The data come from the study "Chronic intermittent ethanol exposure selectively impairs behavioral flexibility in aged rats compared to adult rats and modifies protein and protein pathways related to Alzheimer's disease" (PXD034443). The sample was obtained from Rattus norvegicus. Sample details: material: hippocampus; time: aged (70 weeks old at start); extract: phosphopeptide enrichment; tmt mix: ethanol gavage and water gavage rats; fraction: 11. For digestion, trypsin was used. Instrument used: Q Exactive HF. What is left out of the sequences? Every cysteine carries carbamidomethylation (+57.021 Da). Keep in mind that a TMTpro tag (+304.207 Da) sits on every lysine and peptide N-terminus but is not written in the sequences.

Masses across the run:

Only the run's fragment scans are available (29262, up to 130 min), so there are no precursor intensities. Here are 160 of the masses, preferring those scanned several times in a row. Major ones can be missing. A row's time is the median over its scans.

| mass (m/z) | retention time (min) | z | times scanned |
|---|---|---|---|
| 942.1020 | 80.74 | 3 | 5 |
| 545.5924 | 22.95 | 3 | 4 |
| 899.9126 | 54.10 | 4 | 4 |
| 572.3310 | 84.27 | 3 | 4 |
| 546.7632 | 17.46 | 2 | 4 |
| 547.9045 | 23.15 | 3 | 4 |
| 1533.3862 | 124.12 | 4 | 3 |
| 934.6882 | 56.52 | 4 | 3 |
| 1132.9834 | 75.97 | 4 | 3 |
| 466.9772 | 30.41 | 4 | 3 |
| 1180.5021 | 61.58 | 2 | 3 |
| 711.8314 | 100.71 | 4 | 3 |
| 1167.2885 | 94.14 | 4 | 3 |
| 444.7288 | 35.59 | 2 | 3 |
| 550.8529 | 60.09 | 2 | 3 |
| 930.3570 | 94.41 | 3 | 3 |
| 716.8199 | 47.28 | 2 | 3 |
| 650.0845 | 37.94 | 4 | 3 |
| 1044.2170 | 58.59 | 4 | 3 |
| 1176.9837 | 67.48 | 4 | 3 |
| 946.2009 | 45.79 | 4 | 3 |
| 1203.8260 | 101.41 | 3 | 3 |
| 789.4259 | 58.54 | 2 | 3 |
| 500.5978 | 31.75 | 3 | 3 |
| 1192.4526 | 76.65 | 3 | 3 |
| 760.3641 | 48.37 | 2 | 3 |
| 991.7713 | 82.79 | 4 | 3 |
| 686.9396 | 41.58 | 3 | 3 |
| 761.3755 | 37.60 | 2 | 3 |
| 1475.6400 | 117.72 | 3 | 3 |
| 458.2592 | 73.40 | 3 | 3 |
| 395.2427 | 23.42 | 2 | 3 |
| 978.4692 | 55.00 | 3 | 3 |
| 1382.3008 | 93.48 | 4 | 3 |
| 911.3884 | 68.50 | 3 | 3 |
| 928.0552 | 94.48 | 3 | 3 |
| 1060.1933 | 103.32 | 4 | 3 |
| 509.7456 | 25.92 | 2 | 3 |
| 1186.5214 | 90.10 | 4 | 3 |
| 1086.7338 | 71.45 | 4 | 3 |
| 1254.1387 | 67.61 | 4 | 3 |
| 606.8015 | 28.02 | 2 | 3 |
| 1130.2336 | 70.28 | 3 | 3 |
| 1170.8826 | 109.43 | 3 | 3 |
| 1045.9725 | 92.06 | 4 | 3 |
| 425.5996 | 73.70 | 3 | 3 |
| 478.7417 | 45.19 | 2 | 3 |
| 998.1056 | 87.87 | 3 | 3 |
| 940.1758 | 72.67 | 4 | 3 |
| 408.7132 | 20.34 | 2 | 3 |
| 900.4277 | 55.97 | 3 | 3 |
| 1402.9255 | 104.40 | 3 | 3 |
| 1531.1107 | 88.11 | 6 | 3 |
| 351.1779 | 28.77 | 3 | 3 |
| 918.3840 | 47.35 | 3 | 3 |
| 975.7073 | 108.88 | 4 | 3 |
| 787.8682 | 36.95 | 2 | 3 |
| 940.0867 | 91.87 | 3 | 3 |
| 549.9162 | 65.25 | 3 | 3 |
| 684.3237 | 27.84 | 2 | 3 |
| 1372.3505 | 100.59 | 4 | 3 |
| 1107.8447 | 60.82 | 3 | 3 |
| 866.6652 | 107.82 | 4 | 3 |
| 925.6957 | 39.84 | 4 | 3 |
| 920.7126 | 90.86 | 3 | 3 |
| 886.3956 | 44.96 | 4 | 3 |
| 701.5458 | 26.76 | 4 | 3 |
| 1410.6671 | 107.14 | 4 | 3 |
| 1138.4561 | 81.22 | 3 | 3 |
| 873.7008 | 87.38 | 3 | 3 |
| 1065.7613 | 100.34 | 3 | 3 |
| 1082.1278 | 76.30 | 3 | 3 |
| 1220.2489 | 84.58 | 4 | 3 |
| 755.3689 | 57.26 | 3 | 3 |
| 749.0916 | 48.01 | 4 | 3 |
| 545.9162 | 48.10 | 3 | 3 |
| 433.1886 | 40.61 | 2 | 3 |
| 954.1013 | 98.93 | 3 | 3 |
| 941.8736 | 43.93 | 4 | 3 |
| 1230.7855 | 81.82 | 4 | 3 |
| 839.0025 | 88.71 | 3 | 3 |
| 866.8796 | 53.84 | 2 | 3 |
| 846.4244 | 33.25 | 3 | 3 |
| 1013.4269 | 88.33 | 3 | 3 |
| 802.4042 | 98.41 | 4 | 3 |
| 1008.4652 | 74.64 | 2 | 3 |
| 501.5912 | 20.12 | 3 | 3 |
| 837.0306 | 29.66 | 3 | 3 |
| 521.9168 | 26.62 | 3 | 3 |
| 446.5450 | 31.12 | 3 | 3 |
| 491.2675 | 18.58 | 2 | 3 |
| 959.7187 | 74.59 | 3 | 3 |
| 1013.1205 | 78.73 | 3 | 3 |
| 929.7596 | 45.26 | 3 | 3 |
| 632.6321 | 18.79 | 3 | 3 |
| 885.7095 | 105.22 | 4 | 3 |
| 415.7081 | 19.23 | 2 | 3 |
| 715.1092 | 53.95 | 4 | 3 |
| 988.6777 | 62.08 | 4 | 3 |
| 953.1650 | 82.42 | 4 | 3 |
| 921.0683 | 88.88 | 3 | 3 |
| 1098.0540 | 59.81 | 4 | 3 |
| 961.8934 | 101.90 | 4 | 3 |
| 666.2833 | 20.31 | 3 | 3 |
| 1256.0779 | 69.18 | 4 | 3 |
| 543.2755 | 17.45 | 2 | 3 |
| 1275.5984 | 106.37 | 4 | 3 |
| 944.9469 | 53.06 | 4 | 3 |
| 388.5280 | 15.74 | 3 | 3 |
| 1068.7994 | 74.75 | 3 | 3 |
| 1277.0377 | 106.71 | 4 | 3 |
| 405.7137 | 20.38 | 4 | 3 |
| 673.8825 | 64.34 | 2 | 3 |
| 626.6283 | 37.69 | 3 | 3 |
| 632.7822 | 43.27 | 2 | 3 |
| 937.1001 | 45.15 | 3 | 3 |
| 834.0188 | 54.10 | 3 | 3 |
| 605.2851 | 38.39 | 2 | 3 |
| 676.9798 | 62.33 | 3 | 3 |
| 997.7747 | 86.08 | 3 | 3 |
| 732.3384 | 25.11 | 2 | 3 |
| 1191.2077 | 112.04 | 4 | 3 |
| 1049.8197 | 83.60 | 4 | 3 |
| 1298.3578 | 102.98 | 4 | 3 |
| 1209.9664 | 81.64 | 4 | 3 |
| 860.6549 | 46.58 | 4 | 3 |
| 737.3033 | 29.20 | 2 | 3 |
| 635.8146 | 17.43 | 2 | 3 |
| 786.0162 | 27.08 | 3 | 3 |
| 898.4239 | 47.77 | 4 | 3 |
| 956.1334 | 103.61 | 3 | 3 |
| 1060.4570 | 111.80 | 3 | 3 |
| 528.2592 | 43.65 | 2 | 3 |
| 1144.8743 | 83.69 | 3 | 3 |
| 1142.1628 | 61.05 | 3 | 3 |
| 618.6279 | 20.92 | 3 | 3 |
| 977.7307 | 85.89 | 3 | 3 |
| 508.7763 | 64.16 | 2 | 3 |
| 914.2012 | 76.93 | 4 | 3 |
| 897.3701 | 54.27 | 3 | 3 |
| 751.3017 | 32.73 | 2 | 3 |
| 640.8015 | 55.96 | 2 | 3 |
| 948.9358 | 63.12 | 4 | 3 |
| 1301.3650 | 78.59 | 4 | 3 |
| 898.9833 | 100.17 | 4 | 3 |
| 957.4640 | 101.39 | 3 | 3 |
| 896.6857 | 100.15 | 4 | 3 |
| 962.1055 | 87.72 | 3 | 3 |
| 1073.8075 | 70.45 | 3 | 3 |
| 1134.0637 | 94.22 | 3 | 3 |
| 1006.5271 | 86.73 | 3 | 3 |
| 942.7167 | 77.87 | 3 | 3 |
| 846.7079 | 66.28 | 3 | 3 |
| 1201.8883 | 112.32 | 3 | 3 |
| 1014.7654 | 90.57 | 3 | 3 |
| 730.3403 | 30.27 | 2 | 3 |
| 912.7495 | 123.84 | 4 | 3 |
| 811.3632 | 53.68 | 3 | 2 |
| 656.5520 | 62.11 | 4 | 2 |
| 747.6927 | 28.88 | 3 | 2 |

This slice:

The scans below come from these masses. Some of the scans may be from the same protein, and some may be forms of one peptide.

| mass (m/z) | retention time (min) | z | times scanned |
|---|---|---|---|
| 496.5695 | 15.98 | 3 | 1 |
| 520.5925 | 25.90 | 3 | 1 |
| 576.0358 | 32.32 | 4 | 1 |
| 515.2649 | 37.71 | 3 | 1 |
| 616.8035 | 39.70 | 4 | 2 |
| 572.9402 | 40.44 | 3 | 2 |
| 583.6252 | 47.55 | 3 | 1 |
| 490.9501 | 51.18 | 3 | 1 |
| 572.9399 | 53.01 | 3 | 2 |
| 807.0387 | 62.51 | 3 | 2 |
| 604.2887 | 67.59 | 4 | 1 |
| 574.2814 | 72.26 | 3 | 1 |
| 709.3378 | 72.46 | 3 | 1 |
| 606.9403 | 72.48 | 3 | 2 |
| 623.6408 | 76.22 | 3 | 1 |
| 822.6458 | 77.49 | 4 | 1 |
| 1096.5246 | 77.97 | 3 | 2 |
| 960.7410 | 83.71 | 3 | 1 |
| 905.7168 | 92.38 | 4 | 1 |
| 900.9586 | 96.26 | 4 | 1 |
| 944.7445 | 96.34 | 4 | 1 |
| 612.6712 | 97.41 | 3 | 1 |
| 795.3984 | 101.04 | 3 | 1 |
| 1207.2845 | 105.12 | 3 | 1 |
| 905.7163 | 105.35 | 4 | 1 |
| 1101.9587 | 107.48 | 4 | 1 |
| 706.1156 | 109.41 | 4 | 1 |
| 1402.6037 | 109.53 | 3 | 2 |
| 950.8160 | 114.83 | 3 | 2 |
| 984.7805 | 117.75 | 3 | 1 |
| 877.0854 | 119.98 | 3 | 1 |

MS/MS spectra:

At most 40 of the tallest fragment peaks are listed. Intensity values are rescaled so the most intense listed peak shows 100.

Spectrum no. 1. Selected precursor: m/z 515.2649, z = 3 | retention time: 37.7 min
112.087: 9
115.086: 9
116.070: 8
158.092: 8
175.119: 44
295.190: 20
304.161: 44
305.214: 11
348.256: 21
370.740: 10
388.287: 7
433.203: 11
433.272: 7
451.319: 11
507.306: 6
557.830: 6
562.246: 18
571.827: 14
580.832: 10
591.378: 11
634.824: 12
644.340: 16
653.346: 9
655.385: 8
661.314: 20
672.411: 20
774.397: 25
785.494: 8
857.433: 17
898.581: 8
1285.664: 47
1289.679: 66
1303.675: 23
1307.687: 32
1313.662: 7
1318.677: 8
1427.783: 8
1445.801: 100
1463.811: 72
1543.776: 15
Call: QRT[Phospho]LVEEER, 0.99
From: SRC kinase signaling inhibitor 1 (Srcin1, Q9QXY2)
Fragment assignments:
112.09: immonium R-NH3
158.09: y1-NH3
175.12: y1
295.19: b2++
304.16: y2
305.21: intact tag
433.20: y3
433.27: b1
507.31: b6-H3PO4++
562.25: y4
571.83: b7-H3PO4++
661.31: y5
672.41: b3-H3PO4
774.40: y6
785.49: b4-H3PO4
857.43: y7-H3PO4
1543.78: p

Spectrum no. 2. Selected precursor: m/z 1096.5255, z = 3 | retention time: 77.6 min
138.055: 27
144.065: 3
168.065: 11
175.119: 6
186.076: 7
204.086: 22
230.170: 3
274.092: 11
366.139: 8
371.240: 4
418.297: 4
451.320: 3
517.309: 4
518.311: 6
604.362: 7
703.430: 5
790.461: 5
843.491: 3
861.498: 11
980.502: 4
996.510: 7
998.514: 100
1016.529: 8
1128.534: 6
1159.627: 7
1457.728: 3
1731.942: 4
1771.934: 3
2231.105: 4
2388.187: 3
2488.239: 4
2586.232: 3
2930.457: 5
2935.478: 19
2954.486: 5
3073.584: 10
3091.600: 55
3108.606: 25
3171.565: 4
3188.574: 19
Call: LADVSAPSGGPPPPHSPYS[Phospho]GPPSRGS[Phospho]PVR, 0.35; else LADVSAPSGGPPPPHSPYSGPPS[Phospho]RGS[Phospho]PVR, 0.15; else LADVSAPSGGPPPPHSPY[Phospho]SGPPSRGS[Phospho]PVR, 0.10; else LADVSAPSGGPPPPHS[Phospho]PYSGPPSRGS[Phospho]PVR, 0.10
Too few site-determining ions to place the modification firmly.
From: SRC kinase signaling inhibitor 1 (Srcin1, Q9QXY2), if the peptide is right
Fragment assignments for the first candidate:
175.12: y1
371.24: y3
418.30: b1
604.36: b3
703.43: b4
790.46: b5
843.49: b6-H2O
861.50: b6
1016.53: b18++
1128.53: b20++
1159.63: b10
1771.93: b16
2586.23: y26-H3PO4

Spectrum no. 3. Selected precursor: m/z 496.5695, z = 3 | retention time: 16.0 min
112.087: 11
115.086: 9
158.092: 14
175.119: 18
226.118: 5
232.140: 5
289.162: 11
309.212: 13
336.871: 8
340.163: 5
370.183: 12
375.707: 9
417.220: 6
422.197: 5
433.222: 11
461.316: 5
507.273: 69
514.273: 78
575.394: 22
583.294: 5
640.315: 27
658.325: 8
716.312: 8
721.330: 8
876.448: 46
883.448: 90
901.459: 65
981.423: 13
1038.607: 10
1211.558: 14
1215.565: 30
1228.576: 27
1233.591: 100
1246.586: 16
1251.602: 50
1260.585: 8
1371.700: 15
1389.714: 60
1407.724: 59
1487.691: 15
Call: SDSRGS[Phospho]PQGGR, 0.98
From: Capping protein regulator and myosin 1 linker 1 (Carmil1, A0A8I6A2B1)
Fragment assignments:
112.09: immonium R-NH3
158.09: y1-NH3
175.12: y1
232.14: y2
289.16: y3
340.16: int PQGG
375.71: b4++
417.22: y4
507.27: b2
514.27: y5
583.29: y6-H3PO4
640.32: y7-H3PO4
876.45: b6-H3PO4
883.45: y9-H3PO4
981.42: y9
1487.69: p

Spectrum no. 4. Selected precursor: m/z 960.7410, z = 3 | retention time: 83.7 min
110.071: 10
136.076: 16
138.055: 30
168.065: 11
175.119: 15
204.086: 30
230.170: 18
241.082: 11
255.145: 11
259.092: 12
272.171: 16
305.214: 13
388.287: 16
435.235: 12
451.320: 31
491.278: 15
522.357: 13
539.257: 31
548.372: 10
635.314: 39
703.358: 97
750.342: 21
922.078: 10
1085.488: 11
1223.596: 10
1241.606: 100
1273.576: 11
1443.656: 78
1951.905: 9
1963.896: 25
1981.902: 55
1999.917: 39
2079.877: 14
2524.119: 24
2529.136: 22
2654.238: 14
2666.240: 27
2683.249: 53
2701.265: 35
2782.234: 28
Call: GEPDPERSS[Phospho]PPMLS[Phospho]ADDAEYPR, 0.80; else GEPDPERS[Phospho]SPPMLS[Phospho]ADDAEYPR, 0.10
Too few site-determining ions to place the modification firmly.
From: SRC kinase signaling inhibitor 1 (Srcin1, Q9QXY2)
Fragment assignments for the first candidate:
136.08: immonium Y
175.12: y1
255.15: y2-NH3
272.17: y2
305.21: intact tag
435.24: y3
491.28: b2
635.31: y5
703.36: b4
750.34: y6
1241.61: b9-H3PO4
1443.66: y13-H3PO4
2079.88: y18-H3PO4

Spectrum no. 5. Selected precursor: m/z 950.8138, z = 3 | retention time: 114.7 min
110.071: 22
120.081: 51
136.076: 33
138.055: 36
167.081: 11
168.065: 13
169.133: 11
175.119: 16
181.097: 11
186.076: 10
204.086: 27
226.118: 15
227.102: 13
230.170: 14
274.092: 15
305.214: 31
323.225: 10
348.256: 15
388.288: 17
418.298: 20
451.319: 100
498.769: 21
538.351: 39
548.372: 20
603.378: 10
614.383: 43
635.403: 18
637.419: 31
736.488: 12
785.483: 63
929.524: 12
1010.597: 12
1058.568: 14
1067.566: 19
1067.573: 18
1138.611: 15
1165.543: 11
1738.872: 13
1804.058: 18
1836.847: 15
Call: SLS[Phospho]TYSAAALQSDLEDSLYK, 0.35; else SLSTYS[Phospho]AAALQSDLEDSLYK, 0.25; else SLST[Phospho]YSAAALQSDLEDSLYK, 0.20; else S[Phospho]LSTYSAAALQSDLEDSLYK, 0.10
Too few site-determining ions to place the modification firmly.
From: SRC kinase signaling inhibitor 1 (Srcin1, Q9QXY2)
Fragment assignments for the first candidate:
136.08: immonium Y
305.21: intact tag
451.32: y1
614.38: y2
929.52: y5
1058.57: y6
1067.57: b8-H3PO4
1138.61: b9-H3PO4
1165.54: b8

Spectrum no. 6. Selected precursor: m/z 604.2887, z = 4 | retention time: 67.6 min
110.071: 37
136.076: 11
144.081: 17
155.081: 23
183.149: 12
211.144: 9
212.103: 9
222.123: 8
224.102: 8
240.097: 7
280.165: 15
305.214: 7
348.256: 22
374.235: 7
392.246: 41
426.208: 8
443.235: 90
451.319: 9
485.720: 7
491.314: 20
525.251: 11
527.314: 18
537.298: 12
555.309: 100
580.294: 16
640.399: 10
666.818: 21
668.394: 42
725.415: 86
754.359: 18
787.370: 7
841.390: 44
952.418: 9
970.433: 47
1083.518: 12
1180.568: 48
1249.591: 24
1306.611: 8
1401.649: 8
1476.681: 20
Call: SYLGPGSTS[Phospho]PLESSSHPNGR, 0.90; else SYLGPGS[Phospho]TSPLESSSHPNGR, 0.05
Too few site-determining ions to place the modification firmly.
From: Sodium-dependent neutral amino acid transporter SLC6A17 (Slc6a17, P31662)
Fragment assignments for the first candidate:
110.07: immonium H
136.08: immonium Y
155.08: int GP
183.15: int PL-CO
211.14: int PL
212.10: int PN
222.12: y4++
305.21: intact tag
392.25: b1
426.21: y4-NH3
443.24: y4
485.72: y9++
527.31: a2
537.30: b2-H2O
555.31: b2
580.29: y5
640.40: a3
668.39: b3
725.42: b4
754.36: y7
841.39: y8
952.42: y9-H2O
970.43: y9
1083.52: y10
1180.57: y11
1249.59: y12-H3PO4

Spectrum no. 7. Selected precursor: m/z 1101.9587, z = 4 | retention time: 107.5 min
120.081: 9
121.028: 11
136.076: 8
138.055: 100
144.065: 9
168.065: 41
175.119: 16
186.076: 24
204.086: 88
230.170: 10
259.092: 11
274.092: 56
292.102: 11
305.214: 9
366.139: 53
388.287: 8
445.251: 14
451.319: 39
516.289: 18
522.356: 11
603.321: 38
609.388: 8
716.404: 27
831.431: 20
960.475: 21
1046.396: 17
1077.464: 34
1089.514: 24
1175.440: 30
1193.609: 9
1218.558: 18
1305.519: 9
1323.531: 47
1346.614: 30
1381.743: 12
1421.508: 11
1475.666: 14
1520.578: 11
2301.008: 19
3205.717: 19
Call: ENDS[Phospho]SEEMDVLQASSPVS[Phospho]DDTTQEGAEEEDISAGNVR, 0.25; else ENDS[Phospho]SEEMDVLQASS[Phospho]PVSDDTTQEGAEEEDISAGNVR, 0.20; else ENDS[Phospho]SEEMDVLQASSPVSDDT[Phospho]TQEGAEEEDISAGNVR, 0.10; else ENDS[Phospho]SEEMDVLQASSPVSDDTT[Phospho]QEGAEEEDISAGNVR, 0.10
Too few site-determining ions to place the modification firmly.
From: Sister chromatid cohesion protein PDS5 homolog B (Pds5b, Q6TRW4), if the peptide is right
Fragment assignments for the first candidate:
175.12: y1
259.09: int EE
305.21: intact tag
445.25: y4
516.29: y5
603.32: y6
716.40: y7
831.43: y8
960.48: y9
1046.40: b6
1077.46: p-H3PO4++++
1089.51: y10
1175.44: b7
1218.56: y11
1323.53: b9-H3PO4
1346.61: y13
1421.51: b9
1475.67: y14
1520.58: b10
2301.01: y22-H3PO4

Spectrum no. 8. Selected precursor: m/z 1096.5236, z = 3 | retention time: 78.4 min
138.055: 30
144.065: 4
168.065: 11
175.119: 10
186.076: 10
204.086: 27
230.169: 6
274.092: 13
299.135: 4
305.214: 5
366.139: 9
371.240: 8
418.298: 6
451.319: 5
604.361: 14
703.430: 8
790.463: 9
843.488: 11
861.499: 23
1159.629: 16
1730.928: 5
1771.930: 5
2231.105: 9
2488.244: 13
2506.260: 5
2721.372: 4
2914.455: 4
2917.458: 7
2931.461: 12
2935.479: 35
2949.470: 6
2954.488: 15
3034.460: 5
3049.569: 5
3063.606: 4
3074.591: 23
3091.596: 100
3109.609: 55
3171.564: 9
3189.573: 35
Call: LADVSAPSGGPPPPHSPYSGPPS[Phospho]RGS[Phospho]PVR, 0.25; else LADVSAPSGGPPPPHSPYS[Phospho]GPPSRGS[Phospho]PVR, 0.25; else LADVSAPSGGPPPPHS[Phospho]PYSGPPSRGS[Phospho]PVR, 0.10; else LADVSAPSGGPPPPHSPYS[Phospho]GPPS[Phospho]RGSPVR, 0.05
Too few site-determining ions to place the modification firmly.
From: SRC kinase signaling inhibitor 1 (Srcin1, Q9QXY2), if the peptide is right
Fragment assignments for the first candidate:
175.12: y1
305.21: intact tag
371.24: y3
418.30: b1
604.36: b3
703.43: b4
790.46: b5
843.49: b6-H2O
861.50: b6
1159.63: b10
1771.93: b16

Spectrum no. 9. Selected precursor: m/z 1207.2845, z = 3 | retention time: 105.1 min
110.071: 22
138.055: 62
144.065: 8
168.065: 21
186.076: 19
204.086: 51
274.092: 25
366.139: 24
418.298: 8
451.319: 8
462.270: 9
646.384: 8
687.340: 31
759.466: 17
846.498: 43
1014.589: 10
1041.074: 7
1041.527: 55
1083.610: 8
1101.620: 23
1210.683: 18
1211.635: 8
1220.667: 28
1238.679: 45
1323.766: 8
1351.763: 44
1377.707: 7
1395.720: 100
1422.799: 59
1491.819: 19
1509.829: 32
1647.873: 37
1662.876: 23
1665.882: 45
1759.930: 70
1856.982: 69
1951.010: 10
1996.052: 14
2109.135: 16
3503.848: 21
Call: LNNLSPASHLASSS[Phospho]PPPGLPSGLPSGLPSGSPSR, 0.90; else LNNLSPASHLASS[Phospho]SPPPGLPSGLPSGLPSGSPSR, 0.05
Too few site-determining ions to place the modification firmly.
From: SRC kinase signaling inhibitor 1 (Srcin1, Q9QXY2)
Fragment assignments for the first candidate:
110.07: immonium H
418.30: b1
462.27: int PPPGL
646.38: b3
687.34: y7
759.47: b4
846.50: b5
1014.59: b7
1041.53: y11
1083.61: b8-H2O
1101.62: b8
1210.68: a9
1211.64: y13
1220.67: b9-H2O
1238.68: b9
1323.77: a10
1351.76: b10
1377.71: y15-H2O
1395.72: y15
1422.80: b11
1491.82: b12-H2O
1509.83: b12
1662.88: y18
1665.88: b14-H3PO4
1759.93: y19
1856.98: y20

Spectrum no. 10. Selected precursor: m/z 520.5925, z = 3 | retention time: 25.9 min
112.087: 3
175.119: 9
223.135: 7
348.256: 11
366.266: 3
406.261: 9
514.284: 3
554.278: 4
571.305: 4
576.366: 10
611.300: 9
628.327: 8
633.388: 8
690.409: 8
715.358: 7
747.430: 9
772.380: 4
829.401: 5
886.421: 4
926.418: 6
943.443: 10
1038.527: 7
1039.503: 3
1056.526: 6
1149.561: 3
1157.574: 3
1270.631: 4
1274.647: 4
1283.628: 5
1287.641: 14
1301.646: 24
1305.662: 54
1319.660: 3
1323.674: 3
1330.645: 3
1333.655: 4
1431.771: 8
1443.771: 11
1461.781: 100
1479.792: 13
Call: TLGGGGSGGS[Phospho]GGRR, 0.98
From: SRC kinase signaling inhibitor 1 (Srcin1, Q9QXY2)
Fragment assignments:
112.09: immonium R-NH3
175.12: y1
223.14: y4++
406.26: b1
514.28: y5-H3PO4
571.31: y6-H3PO4
576.37: b3
628.33: y7-H3PO4
633.39: b4
690.41: b5
715.36: y8-H3PO4
747.43: b6
772.38: y9-H3PO4
829.40: y10-H3PO4
886.42: y11-H3PO4
943.44: y12-H3PO4
1056.53: y13-H3PO4

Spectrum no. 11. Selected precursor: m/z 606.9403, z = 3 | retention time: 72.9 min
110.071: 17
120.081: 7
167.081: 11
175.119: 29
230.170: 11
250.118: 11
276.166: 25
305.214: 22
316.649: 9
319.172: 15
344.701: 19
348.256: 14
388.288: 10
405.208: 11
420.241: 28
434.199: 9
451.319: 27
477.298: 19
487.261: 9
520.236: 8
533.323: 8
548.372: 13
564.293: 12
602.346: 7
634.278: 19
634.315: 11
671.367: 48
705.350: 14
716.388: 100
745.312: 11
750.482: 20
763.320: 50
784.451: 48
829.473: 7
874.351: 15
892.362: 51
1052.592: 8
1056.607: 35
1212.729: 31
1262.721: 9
Call: DIS[Phospho]NLEENDETR, 0.99
From: Sodium-dependent neutral amino acid transporter SLC6A17 (Slc6a17, P31662)
Fragment assignments:
175.12: y1
276.17: y2
305.21: intact tag
405.21: y3
420.24: b1
520.24: y4
533.32: b2
602.35: b3-H3PO4
634.28: y5
716.39: b4-H3PO4
745.31: y6-H2O
763.32: y6
829.47: b5-H3PO4
874.35: y7-H2O
892.36: y7

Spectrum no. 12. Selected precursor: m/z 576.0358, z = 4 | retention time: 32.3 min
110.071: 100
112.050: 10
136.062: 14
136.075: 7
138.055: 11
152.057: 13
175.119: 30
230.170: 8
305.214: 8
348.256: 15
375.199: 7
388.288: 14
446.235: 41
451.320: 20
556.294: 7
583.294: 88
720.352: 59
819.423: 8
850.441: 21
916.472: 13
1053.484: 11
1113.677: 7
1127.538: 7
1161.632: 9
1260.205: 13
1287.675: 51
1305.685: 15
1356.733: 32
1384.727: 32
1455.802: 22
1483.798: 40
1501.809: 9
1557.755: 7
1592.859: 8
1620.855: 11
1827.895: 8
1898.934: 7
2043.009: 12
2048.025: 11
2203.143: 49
Call: AGGRPPSYAGS[Phospho]PVHHAAER, 0.95
From: SRC kinase signaling inhibitor 1 (Srcin1, Q9QXY2)
Fragment assignments:
110.07: immonium H
136.08: immonium Y
175.12: y1
305.21: intact tag
348.26: a1
375.20: y3
446.24: y4
583.29: y5
720.35: y6
819.42: y7
916.47: y8
1161.63: b9
1287.68: b11-H3PO4
1384.73: b12-H3PO4
1483.80: b13-H3PO4
1557.76: y15-H3PO4
1620.86: b14-H3PO4
1827.90: y18-H3PO4

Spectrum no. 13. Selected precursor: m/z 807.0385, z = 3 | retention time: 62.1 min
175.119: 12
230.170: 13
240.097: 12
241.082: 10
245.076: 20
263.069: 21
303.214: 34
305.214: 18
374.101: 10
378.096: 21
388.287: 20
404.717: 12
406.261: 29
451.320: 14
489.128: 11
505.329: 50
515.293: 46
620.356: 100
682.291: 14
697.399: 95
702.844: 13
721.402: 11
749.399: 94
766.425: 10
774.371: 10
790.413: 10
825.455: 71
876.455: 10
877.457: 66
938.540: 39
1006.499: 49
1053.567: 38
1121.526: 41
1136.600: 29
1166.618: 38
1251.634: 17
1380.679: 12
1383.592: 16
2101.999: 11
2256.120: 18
Call: no peptide assigned

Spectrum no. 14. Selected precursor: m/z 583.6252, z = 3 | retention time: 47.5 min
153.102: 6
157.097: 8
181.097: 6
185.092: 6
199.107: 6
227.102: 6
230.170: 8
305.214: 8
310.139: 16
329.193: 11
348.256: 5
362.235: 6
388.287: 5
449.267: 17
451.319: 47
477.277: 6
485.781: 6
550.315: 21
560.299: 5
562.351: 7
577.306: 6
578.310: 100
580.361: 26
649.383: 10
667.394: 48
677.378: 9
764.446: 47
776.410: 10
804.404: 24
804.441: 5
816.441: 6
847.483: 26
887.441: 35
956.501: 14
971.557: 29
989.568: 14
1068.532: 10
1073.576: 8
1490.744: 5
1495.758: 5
Call: GSEPET[Phospho]PSEK, 0.99
From: SRC kinase signaling inhibitor 1 (Srcin1, Q9QXY2)
Fragment assignments:
157.10: int PS-CO
185.09: int PS
199.11: int EP-CO
227.10: int EP
305.21: intact tag
362.24: b1
449.27: b2
451.32: y1
550.32: a3
560.30: b3-H2O
562.35: y2-H2O
578.31: b3
580.36: y2
649.38: y3-H2O
667.39: y3
764.45: y4
776.41: a5
804.40: b5
847.48: y5-H3PO4
887.44: b6-H3PO4
1073.58: y7-H3PO4

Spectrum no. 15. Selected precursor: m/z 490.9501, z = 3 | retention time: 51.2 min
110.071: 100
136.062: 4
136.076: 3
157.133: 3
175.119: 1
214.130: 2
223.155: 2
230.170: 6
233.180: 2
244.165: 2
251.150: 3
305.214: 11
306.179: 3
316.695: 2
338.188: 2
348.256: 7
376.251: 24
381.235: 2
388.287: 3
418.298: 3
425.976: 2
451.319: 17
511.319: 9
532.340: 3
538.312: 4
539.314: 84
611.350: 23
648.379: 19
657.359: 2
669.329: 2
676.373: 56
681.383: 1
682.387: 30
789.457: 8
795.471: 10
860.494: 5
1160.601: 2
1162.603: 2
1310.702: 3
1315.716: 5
Call: AYHLACK, 0.99
From: Protein kinase C and casein kinase substrate in neurons protein 1 (Pacsin1, Q9Z0W5)
Fragment assignments:
110.07: immonium H
136.08: immonium Y
223.16: int HL-CO
251.15: int HL
305.21: intact tag
306.18: y2++
348.26: a1
376.25: b1
451.32: y1
511.32: a2
539.31: b2
611.35: y2
648.38: a3
676.37: b3
682.39: y3
789.46: b4
795.47: y4
860.49: b5

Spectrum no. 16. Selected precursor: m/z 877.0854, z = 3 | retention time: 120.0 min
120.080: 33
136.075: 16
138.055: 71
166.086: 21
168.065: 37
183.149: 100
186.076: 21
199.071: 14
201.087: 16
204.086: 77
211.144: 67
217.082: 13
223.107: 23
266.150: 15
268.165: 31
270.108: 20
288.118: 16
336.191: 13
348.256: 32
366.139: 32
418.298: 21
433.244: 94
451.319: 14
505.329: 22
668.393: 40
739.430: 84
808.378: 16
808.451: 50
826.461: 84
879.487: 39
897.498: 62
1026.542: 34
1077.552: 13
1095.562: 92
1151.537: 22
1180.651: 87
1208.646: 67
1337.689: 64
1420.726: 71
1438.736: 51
Call: LSYASAES[Phospho]LETMSEAELPLGF, 0.98
From: SRC kinase signaling inhibitor 1 (Srcin1, Q9QXY2)
Fragment assignments:
120.08: immonium F
136.08: immonium Y
166.09: y1
183.15: int LP-CO
199.07: int SE-H2O
201.09: int AE
211.14: int LP
217.08: int SE
223.11: y2
268.17: int PLG
270.11: int SAE-H2O
288.12: int SAE
336.19: y3
418.30: b1
433.24: y4
505.33: b2
668.39: b3
739.43: b4
808.45: b5-H2O
826.46: b5
879.49: b6-H2O
897.50: b6
1026.54: b7
1095.56: b8-H3PO4
1208.65: b9-H3PO4
1337.69: b10-H3PO4
1438.74: b11-H3PO4

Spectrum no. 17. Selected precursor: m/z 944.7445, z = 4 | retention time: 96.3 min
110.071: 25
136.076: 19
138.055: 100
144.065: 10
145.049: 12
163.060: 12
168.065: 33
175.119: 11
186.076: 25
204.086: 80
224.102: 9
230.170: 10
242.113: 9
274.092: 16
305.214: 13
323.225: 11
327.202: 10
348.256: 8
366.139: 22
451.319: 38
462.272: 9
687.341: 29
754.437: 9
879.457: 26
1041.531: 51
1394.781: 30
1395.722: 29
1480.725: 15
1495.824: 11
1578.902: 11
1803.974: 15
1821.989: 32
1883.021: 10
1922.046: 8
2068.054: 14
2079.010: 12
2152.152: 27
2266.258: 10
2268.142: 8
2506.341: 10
Relative to scan 9, this peptide measures about 156.12 Da heavier. Recurring here: scan 9's y7, y11 and y15. Shifted by that mass: that scan's b9 to 1394.78 (b10 here), b11 to 1578.90 (b12 here).
Call: RLNNLSPASHLASSS[Phospho]PPPGLPSGLPSGLPSGSPSR, 0.55; else RLNNLSPASHLASS[Phospho]SPPPGLPSGLPSGLPSGSPSR, 0.20; else RLNNLSPASHLAS[Phospho]SSPPPGLPSGLPSGLPSGSPSR, 0.15
Too few site-determining ions to place the modification firmly.
From: SRC kinase signaling inhibitor 1 (Srcin1, Q9QXY2)
Fragment assignments for the first candidate:
110.07: immonium H
175.12: y1
224.10: int PSG-H2O
242.11: int PSG
305.21: intact tag
462.27: int PPPGL
687.34: y7
754.44: b11++
1041.53: y11
1394.78: b10
1395.72: y15
1578.90: b12
1821.99: b15-H3PO4
2268.14: b19

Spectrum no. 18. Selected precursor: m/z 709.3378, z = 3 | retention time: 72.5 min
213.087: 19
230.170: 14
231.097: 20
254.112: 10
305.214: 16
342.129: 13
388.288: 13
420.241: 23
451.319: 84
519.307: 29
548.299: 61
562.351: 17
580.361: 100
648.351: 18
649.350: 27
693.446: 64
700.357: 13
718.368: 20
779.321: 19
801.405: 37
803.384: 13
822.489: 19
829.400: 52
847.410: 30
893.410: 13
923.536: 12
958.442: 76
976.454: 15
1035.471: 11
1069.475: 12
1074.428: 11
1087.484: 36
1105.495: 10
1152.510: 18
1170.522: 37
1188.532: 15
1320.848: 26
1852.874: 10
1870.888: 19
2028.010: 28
Call: DGATS[Phospho]EEETELEK, 0.98
From: ESF1 homolog (Esf1, Q76MT4)
Fragment assignments:
213.09: int ET-H2O
231.10: int ET
305.21: intact tag
420.24: b1
451.32: y1
548.30: b3
562.35: y2-H2O
580.36: y2
649.35: b4
693.45: y3
718.37: b5-H3PO4
822.49: y4
847.41: b6-H3PO4
923.54: y5
976.45: b7-H3PO4
1074.43: b7
1105.50: b8-H3PO4

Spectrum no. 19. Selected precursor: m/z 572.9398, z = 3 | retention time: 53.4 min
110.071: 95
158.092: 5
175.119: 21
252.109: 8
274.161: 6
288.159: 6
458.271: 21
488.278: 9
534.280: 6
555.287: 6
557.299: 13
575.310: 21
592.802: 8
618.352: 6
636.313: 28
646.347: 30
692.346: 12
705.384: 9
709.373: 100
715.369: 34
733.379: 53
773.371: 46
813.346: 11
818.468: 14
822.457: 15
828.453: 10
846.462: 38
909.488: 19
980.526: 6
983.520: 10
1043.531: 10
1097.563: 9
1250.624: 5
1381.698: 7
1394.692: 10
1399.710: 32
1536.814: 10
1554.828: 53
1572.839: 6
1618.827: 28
Call: GGS[Phospho]SASLHNSLM[Oxidation]R, 0.70; else GGSS[Phospho]ASLHNSLM[Oxidation]R, 0.30
Too few site-determining ions to place the modification firmly.
From: Sodium/potassium/calcium exchanger 2 (Slc24a2, O54701)
Fragment assignments for the first candidate:
110.07: immonium H
158.09: y1-NH3
175.12: y1
252.11: int HN
458.27: y4-CH4SO
488.28: b3-H3PO4
575.31: b4-H3PO4
592.80: b10-H3PO4++
636.31: y5
646.35: b5-H3PO4
709.37: y6-CH4SO
733.38: b6-H3PO4
773.37: y6
813.35: b6-H2O
822.46: y7-CH4SO
846.46: b7-H3PO4
909.49: y8-CH4SO
980.53: y9-CH4SO
983.52: b8-H3PO4
1097.56: b9-H3PO4

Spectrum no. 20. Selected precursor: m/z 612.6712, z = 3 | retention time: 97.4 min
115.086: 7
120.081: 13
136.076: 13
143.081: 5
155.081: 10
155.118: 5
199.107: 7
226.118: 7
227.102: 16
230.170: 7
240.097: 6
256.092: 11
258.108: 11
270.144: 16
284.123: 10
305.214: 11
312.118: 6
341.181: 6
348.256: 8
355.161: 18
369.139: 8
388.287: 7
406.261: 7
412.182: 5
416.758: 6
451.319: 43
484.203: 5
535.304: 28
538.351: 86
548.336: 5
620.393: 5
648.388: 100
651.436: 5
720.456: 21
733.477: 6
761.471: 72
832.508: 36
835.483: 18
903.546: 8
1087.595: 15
Call: TELLAADS[Phospho]LSK, 0.99
From: Diacylglycerol lipase-alpha (Dagla, Q5YLM1)
Fragment assignments:
115.09: int AA-CO
143.08: int AA
258.11: int AAD
305.21: intact tag
406.26: b1
451.32: y1
535.30: b2
538.35: y2
620.39: a3
648.39: b3
651.44: y3
720.46: y4-H3PO4
733.48: a4
761.47: b4
832.51: b5
835.48: y5-H3PO4
903.55: b6
1087.60: b8-H3PO4

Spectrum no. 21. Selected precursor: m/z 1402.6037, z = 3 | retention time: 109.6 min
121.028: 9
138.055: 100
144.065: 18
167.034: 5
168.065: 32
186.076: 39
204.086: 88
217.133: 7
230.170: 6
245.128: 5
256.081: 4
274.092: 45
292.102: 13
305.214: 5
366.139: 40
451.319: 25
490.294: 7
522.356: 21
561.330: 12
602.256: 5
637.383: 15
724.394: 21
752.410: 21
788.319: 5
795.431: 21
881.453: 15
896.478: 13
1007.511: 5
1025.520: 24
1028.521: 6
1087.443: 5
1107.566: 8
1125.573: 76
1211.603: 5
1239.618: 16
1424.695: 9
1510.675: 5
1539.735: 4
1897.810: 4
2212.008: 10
Call: GQAYATEWS[Phospho]DDESGNPFGGNEANGGANPFEDDAK, 0.90; else GQAYATEWSDDES[Phospho]GNPFGGNEANGGANPFEDDAK, 0.10
Too few site-determining ions to place the modification firmly.
From: Protein kinase C and casein kinase substrate in neurons protein 1 (Pacsin1, Q9Z0W5)
Fragment assignments for the first candidate:
217.13: int PF-CO
245.13: int PF
305.21: intact tag
451.32: y1
490.29: b2
522.36: y2
561.33: b3
602.26: int PFGGNE
637.38: y3
724.39: b4
752.41: y4
795.43: b5
881.45: y5
896.48: b6
1007.51: b7-H2O
1025.52: b7
1028.52: y6
1107.57: y7-H2O
1125.57: y7
1211.60: b8
1239.62: y8
1424.70: y11
1510.68: b11-H3PO4
1897.81: b15-H3PO4

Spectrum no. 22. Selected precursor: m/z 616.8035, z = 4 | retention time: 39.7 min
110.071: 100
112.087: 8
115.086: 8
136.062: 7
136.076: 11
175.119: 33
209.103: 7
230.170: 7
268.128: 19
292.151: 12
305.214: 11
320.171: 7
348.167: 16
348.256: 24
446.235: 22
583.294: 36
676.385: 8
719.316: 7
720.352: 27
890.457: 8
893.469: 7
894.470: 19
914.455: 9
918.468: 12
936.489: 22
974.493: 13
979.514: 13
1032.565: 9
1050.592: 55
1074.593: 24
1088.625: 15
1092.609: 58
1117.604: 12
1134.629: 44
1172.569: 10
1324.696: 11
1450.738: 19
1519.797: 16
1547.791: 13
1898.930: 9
Compared with scan 12, this peptide measures about 163.07 Da heavier. Recurring here: scan 12's y1, y4, y5 and y6. Shifted by that mass: scan 12's b9 to 1324.70 (b10 here).
Call: YAGGRPPSYAGS[Phospho]PVHHAAER, 0.80; else YAGGRPPS[Phospho]YAGSPVHHAAER, 0.05
Too few site-determining ions to place the modification firmly.
From: SRC kinase signaling inhibitor 1 (Srcin1, Q9QXY2)
Fragment assignments for the first candidate:
110.07: immonium H
112.09: immonium R-NH3
136.08: immonium Y
175.12: y1
292.15: y5++
305.21: intact tag
446.24: y4
583.29: y5
720.35: y6
914.46: y18-H3PO4++
1324.70: b10
1450.74: b12-H3PO4
1547.79: b13-H3PO4
1898.93: y19-H3PO4

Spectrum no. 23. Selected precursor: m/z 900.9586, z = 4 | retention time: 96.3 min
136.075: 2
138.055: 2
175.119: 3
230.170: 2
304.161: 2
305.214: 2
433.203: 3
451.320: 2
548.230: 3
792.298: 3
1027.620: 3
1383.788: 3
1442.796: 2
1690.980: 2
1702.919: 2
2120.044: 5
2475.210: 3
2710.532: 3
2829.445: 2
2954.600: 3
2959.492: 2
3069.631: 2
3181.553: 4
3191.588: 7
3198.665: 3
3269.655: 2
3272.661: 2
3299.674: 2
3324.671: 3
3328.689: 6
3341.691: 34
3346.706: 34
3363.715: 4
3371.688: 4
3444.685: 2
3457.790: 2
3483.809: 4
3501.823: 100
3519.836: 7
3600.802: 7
Call: AVS[Phospho]EVVRPASTPPIMASAIKDEDDEER, 0.70; else AVSEVVRPAST[Phospho]PPIMASAIKDEDDEER, 0.10; else AVSEVVRPAS[Phospho]TPPIMASAIKDEDDEER, 0.05
Too few site-determining ions to place the modification firmly.
From: SRC kinase signaling inhibitor 1 (Srcin1, Q9QXY2)
Fragment assignments for the first candidate:
175.12: y1
304.16: y2
305.21: intact tag
433.20: y3
548.23: y4
792.30: y6
1027.62: b7-H3PO4
1383.79: b11-H3PO4
1690.98: b14-H3PO4
2120.04: y16
2959.49: y24
3328.69: b26-H3PO4
3600.80: p

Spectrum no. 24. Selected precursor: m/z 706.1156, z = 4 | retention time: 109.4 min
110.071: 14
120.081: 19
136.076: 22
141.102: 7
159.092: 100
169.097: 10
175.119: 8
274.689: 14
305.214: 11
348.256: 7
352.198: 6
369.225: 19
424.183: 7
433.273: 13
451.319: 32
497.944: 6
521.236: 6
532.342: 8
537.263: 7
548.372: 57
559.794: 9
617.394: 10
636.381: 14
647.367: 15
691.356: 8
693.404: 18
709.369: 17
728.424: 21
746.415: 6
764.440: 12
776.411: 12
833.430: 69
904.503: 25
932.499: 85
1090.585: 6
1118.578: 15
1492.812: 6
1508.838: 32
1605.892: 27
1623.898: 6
Call: QVDEGVWPPPNN[Deamidated]LLNQS[Phospho]PK, 0.30; else QVDEGVWPPPN[Deamidated]NLLNQS[Phospho]PK, 0.30; else QVDEGVWPPPNNLLN[Deamidated]QS[Phospho]PK, 0.25
From: SRC kinase signaling inhibitor 1 (Srcin1, Q9QXY2)
Fragment assignments for the first candidate:
159.09: immonium W
274.69: y2++
305.21: intact tag
424.18: int PPNN[Deamidated]
433.27: b1
451.32: y1
521.24: int PPPNN[Deamidated]
532.34: b2
537.26: int PPNN[Deamidated]L
548.37: y2
617.39: y3-H3PO4
647.37: b3
776.41: b4
833.43: b5
904.50: a6
932.50: b6
1090.59: a7
1118.58: b7
1508.84: y11-H3PO4
1605.89: y12-H3PO4

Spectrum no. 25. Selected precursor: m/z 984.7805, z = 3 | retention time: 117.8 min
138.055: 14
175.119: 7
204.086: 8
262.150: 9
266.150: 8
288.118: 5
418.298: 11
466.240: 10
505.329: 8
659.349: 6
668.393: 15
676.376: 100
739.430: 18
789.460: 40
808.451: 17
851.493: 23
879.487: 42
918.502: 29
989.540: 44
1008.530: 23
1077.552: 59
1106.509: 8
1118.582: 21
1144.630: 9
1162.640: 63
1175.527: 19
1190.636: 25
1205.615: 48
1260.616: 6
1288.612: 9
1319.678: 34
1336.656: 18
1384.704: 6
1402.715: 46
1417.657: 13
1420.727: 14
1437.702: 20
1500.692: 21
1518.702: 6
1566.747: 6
Compared with scan 16, this peptide measures about 323.09 Da heavier. The peaks in common include that scan's b1, b2, b3 and b4.
Call: LSYAS[Phospho]AES[Phospho]LETMSEAELPLGFSR, 0.99
From: SRC kinase signaling inhibitor 1 (Srcin1, Q9QXY2)
Fragment assignments:
175.12: y1
262.15: y2
288.12: int SEA
418.30: b1
466.24: y4
505.33: b2
659.35: y6-NH3
668.39: b3
676.38: y6
739.43: b4
789.46: y7
808.45: b5-H3PO4
879.49: b6-H3PO4
918.50: y8
989.54: y9
1008.53: b7-H3PO4
1106.51: b7
1118.58: y10
1175.53: b8-H3PO4
1205.62: y11
1288.61: b9-H3PO4
1336.66: y12
1417.66: b10-H3PO4
1437.70: y13
1518.70: b11-H3PO4
1566.75: y14

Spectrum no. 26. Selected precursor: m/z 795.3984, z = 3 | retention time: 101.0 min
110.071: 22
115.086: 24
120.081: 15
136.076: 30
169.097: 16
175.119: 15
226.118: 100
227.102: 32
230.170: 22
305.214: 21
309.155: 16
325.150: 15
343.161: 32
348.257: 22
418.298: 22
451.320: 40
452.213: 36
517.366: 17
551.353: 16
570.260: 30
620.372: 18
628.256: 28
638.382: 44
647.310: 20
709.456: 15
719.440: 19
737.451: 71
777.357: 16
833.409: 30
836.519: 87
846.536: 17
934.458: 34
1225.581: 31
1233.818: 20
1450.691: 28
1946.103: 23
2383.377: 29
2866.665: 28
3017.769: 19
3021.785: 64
Call: FVSVVPQYQTSVS[Phospho]SAGSTR, 0.35; else FVSVVPQYQTSVSS[Phospho]AGSTR, 0.35; else FVSVVPQYQTSVSSAGS[Phospho]TR, 0.15; else FVSVVPQYQTSVSSAGST[Phospho]R, 0.10
Too few site-determining ions to place the modification firmly.
From: Raftlin lipid raft linker 1 (Rftn1, A0ABK0M184)
Fragment assignments for the first candidate:
120.08: immonium F
136.08: immonium Y
175.12: y1
305.21: intact tag
551.35: b2
620.37: b3-H2O
638.38: b3
647.31: y7-H3PO4
709.46: a4
719.44: b4-H2O
737.45: b4
833.41: y9-H3PO4
836.52: b5
934.46: y10-H3PO4
1225.58: y12-H3PO4
1450.69: y14-H3PO4

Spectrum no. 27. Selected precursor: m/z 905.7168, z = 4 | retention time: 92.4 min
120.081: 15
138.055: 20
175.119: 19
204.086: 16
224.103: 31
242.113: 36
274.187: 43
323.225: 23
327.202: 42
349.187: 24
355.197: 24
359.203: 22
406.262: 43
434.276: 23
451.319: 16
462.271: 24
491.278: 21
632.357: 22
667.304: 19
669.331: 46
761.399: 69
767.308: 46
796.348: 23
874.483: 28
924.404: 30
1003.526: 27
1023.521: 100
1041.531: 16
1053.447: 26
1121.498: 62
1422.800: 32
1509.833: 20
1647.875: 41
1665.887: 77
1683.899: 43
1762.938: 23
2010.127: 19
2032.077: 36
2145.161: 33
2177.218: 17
Call: LNNLSPASHLASSSPPPGLPSGLPSGLPSGS[Phospho]PSR, 0.75; else LNNLSPASHLASSSPPPGLPSGLPSGLPS[Phospho]GSPSR, 0.10
Too few site-determining ions to place the modification firmly.
From: SRC kinase signaling inhibitor 1 (Srcin1, Q9QXY2)
Fragment assignments for the first candidate:
175.12: y1
224.10: int PSG-H2O
242.11: int PSG
349.19: int PPPG
355.20: int GLPS
359.20: y3
462.27: int PPPGL
669.33: y7-H3PO4
767.31: y7
1023.52: y11-H3PO4
1121.50: y11
1422.80: b11
1509.83: b12
1665.89: b14-H2O
1683.90: b14
1762.94: b15-H2O
2032.08: b18
2145.16: b19

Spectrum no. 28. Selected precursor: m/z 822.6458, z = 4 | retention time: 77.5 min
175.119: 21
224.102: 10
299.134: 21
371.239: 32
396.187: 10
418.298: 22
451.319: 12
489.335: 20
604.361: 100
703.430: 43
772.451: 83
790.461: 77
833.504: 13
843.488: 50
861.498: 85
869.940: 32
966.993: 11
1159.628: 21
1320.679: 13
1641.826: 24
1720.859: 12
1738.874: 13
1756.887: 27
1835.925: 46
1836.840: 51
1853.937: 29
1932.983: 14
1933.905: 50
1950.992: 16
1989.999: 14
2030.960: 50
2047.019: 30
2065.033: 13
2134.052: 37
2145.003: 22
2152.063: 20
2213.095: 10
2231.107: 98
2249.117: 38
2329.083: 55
Call: LADVSAPSGGPPPPHS[Phospho]PYSGPPSRGS[Phospho]PVR, 0.25; else LADVSAPSGGPPPPHS[Phospho]PYS[Phospho]GPPSRGSPVR, 0.15; else LADVSAPSGGPPPPHS[Phospho]PYSGPPS[Phospho]RGSPVR, 0.15; else LADVSAPSGGPPPPHSPYSGPPS[Phospho]RGS[Phospho]PVR, 0.10
Too few site-determining ions to place the modification firmly.
From: SRC kinase signaling inhibitor 1 (Srcin1, Q9QXY2), if the peptide is right
Fragment assignments for the first candidate:
175.12: y1
299.13: int PSGG
371.24: y3
396.19: int PSGGP
418.30: b1
489.34: b2
604.36: b3
703.43: b4
772.45: b5-H2O
790.46: b5
833.50: a6
843.49: b6-H2O
861.50: b6
1159.63: b10
1836.84: y17-H3PO4
1933.91: y18-H3PO4
2030.96: y19-H3PO4
2145.00: y21-H3PO4
2329.08: y23-H3PO4

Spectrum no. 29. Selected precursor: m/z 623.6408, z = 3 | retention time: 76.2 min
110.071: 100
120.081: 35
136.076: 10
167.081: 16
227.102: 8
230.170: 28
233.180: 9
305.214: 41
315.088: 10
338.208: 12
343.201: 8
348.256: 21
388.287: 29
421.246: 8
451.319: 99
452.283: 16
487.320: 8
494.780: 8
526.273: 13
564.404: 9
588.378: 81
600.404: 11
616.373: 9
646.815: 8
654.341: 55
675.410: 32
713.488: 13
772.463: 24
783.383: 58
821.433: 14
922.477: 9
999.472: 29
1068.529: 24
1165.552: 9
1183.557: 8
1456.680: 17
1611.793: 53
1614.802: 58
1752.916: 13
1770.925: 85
Call: FSDEFS[Phospho]PSHK, 0.99
From: RNA helicase (Ddx50, D3ZG48)
Fragment assignments:
110.07: immonium H
120.08: immonium F
305.21: intact tag
338.21: y3++
421.25: y5-H3PO4++
451.32: y1
452.28: b1
494.78: y6-H3PO4++
588.38: y2
654.34: b3
675.41: y3
772.46: y4
783.38: b4
999.47: b6-H3PO4
1183.56: b8-H3PO4

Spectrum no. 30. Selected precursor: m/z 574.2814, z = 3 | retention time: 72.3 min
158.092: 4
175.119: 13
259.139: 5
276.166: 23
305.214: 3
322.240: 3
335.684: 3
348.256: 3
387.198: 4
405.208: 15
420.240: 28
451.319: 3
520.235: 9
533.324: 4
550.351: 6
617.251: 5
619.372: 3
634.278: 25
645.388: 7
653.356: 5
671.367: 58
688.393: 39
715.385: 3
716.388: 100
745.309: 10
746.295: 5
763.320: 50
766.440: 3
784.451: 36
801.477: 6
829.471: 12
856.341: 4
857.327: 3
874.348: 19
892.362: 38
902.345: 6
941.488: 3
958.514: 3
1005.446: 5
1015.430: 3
Relative to scan 11, the neutral mass is about 97.98 Da lighter. The peaks in common include that scan's b2, y1, y2, y3, y4, y5, y6 and y7.
Call: DIS[Dehydrated]NLEENDETR, 0.90
From: Sodium-dependent neutral amino acid transporter SLC6A17 (Slc6a17, P31662)
Fragment assignments:
158.09: y1-NH3
175.12: y1
259.14: y2-NH3
276.17: y2
305.21: intact tag
387.20: y3-H2O
405.21: y3
420.24: b1
520.24: y4
533.32: b2
617.25: y5-NH3
634.28: y5
688.39: a4
716.39: b4
745.31: y6-H2O
746.30: y6-NH3
763.32: y6
801.48: a5
829.47: b5
874.35: y7-H2O
892.36: y7
941.49: b6-NH3
958.51: b6
1005.45: y8

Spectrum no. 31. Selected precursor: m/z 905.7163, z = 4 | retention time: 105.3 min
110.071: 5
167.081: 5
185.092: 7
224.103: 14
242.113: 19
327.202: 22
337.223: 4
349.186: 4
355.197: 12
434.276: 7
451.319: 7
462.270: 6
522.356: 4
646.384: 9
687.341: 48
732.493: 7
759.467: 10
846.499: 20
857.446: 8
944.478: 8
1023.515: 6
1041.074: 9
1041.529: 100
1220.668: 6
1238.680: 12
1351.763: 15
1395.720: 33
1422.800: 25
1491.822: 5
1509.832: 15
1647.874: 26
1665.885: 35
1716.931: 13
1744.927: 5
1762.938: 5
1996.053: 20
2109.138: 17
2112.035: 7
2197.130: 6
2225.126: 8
Same neutral mass as scan 9, in a different charge state and at about the same time. The peaks in common include scan 9's b5, b9, b10, b11, b12, y7, y11 and y15.
Call: LNNLSPASHLASSS[Phospho]PPPGLPSGLPSGLPSGSPSR, 0.70; else LNNLSPASHLASS[Phospho]SPPPGLPSGLPSGLPSGSPSR, 0.15
Too few site-determining ions to place the modification firmly.
From: SRC kinase signaling inhibitor 1 (Srcin1, Q9QXY2)
Fragment assignments for the first candidate:
110.07: immonium H
167.08: int SP-H2O
185.09: int SP
224.10: int PSG-H2O
242.11: int PSG
349.19: int PPPG
355.20: int GLPS
462.27: int PPPGL
646.38: b3
687.34: y7
759.47: b4
846.50: b5
857.45: y9
944.48: y10
1023.52: y11-H2O
1041.53: y11
1220.67: b9-H2O
1238.68: b9
1351.76: b10
1395.72: y15
1422.80: b11
1491.82: b12-H2O
1509.83: b12
1665.89: b14-H3PO4
1762.94: b15-H3PO4
2112.04: b18
2197.13: a19
2225.13: b19

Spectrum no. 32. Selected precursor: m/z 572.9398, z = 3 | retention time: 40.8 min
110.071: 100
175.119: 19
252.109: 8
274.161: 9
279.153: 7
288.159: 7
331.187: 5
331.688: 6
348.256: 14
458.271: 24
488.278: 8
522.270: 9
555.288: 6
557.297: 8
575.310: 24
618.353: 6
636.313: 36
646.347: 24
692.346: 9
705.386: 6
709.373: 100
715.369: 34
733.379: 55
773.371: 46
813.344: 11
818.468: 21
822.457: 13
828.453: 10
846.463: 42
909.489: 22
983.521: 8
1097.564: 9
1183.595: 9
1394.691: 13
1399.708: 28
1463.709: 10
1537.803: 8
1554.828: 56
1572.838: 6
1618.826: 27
Call: GGS[Phospho]SASLHNSLM[Oxidation]R, 0.70; else GGSS[Phospho]ASLHNSLM[Oxidation]R, 0.30
Too few site-determining ions to place the modification firmly.
From: Sodium/potassium/calcium exchanger 2 (Slc24a2, O54701)
Fragment assignments for the first candidate:
110.07: immonium H
175.12: y1
252.11: int HN
458.27: y4-CH4SO
488.28: b3-H3PO4
522.27: y4
575.31: b4-H3PO4
636.31: y5
646.35: b5-H3PO4
709.37: y6-CH4SO
733.38: b6-H3PO4
773.37: y6
813.34: b6-H2O
822.46: y7-CH4SO
846.46: b7-H3PO4
909.49: y8-CH4SO
983.52: b8-H3PO4
1097.56: b9-H3PO4

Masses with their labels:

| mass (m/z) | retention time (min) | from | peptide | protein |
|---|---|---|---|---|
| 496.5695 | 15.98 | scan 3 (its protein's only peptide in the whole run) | SDSRGS[Phospho]PQGGR | Carmil1 (rests on one peptide) |
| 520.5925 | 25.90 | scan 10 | TLGGGGSGGS[Phospho]GGRR | Srcin1 |
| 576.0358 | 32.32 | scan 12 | AGGRPPSYAGS[Phospho]PVHHAAER | Srcin1 |
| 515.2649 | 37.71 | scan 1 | QRT[Phospho]LVEEER | Srcin1 |
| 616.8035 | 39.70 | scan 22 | YAGGRPPSYAGS[Phospho]PVHHAAER (site uncertain) | Srcin1 |
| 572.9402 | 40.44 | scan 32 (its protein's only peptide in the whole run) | GGS[Phospho]SASLHNSLM[Oxidation]R (site uncertain) | Slc24a2 (rests on one peptide) |
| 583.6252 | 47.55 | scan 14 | GSEPET[Phospho]PSEK | Srcin1 |
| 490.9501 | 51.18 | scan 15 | AYHLACK | Pacsin1 |
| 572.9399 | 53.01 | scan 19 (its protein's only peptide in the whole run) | GGS[Phospho]SASLHNSLM[Oxidation]R (site uncertain) | Slc24a2 (rests on one peptide) |
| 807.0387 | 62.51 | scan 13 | unknown | - |
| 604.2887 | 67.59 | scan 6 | SYLGPGSTS[Phospho]PLESSSHPNGR (site uncertain) | Slc6a17 |
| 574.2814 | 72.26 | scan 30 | DIS[Dehydrated]NLEENDETR | Slc6a17 |
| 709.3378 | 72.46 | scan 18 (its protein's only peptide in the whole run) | DGATS[Phospho]EEETELEK | Esf1 (rests on one peptide) |
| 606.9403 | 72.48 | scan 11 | DIS[Phospho]NLEENDETR | Slc6a17 |
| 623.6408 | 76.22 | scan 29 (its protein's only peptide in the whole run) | FSDEFS[Phospho]PSHK | Ddx50 (rests on one peptide) |
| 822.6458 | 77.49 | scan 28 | LADVSAPSGGPPPPHS[Phospho]PYSGPPSRGS[Phospho]PVR (only a guess) | Srcin1, if the peptide is right |
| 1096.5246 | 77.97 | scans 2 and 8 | LADVSAPSGGPPPPHSPYS[Phospho]GPPSRGS[Phospho]PVR (only a guess) | Srcin1, if the peptide is right |
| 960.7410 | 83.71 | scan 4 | GEPDPERSS[Phospho]PPMLS[Phospho]ADDAEYPR (site uncertain) | Srcin1 |
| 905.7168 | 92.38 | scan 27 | LNNLSPASHLASSSPPPGLPSGLPSGLPSGS[Phospho]PSR (site uncertain) | Srcin1 |
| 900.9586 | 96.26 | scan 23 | AVS[Phospho]EVVRPASTPPIMASAIKDEDDEER (site uncertain) | Srcin1 |
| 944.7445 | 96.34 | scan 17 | RLNNLSPASHLASSS[Phospho]PPPGLPSGLPSGLPSGSPSR (site uncertain) | Srcin1 |
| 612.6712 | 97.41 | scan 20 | TELLAADS[Phospho]LSK | Dagla |
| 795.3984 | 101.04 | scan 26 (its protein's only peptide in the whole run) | FVSVVPQYQTSVS[Phospho]SAGSTR (site uncertain) | Rftn1 (rests on one peptide) |
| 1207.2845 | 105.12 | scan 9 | LNNLSPASHLASSS[Phospho]PPPGLPSGLPSGLPSGSPSR (site uncertain) | Srcin1 |
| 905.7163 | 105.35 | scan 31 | LNNLSPASHLASSS[Phospho]PPPGLPSGLPSGLPSGSPSR (site uncertain) | Srcin1 |
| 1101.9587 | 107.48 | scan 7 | ENDS[Phospho]SEEMDVLQASSPVS[Phospho]DDTTQEGAEEEDISAGNVR (only a guess) | Pds5b, if the peptide is right |
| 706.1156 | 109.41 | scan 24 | QVDEGVWPPPNN[Deamidated]LLNQS[Phospho]PK (uncertain) | Srcin1 |
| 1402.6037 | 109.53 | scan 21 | GQAYATEWS[Phospho]DDESGNPFGGNEANGGANPFEDDAK (site uncertain) | Pacsin1 |
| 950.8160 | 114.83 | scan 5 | SLS[Phospho]TYSAAALQSDLEDSLYK (site uncertain) | Srcin1 |
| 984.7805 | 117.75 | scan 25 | LSYAS[Phospho]AES[Phospho]LETMSEAELPLGFSR | Srcin1 |
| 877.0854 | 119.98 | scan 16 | LSYASAES[Phospho]LETMSEAELPLGF | Srcin1 |

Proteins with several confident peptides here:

- Scans 1, 4, 5, 9, 10, 12, 14, 16, 17, 22, 23, 24, 25, 27 and 31: 13 peptides of SRC kinase signaling inhibitor 1 (Srcin1, Q9QXY2). These scans cover residues 39-60, 64-77, 171-193, 328-362, 367-386, 469-488, 624-633, 745-753, 862-880 and 1092-1118 of its 1197 residues. Scans 2, 8 and 28 may belong here too.
- Scans 6, 11 and 30: 2 peptides of Sodium-dependent neutral amino acid transporter SLC6A17 (Slc6a17, P31662). These scans cover residues 663-674 and 693-712 of its 727 residues.
- Scans 15 and 21: 2 peptides of Protein kinase C and casein kinase substrate in neurons protein 1 (Pacsin1, Q9Z0W5). These scans cover residues 156-162 and 350-383 of its 441 residues.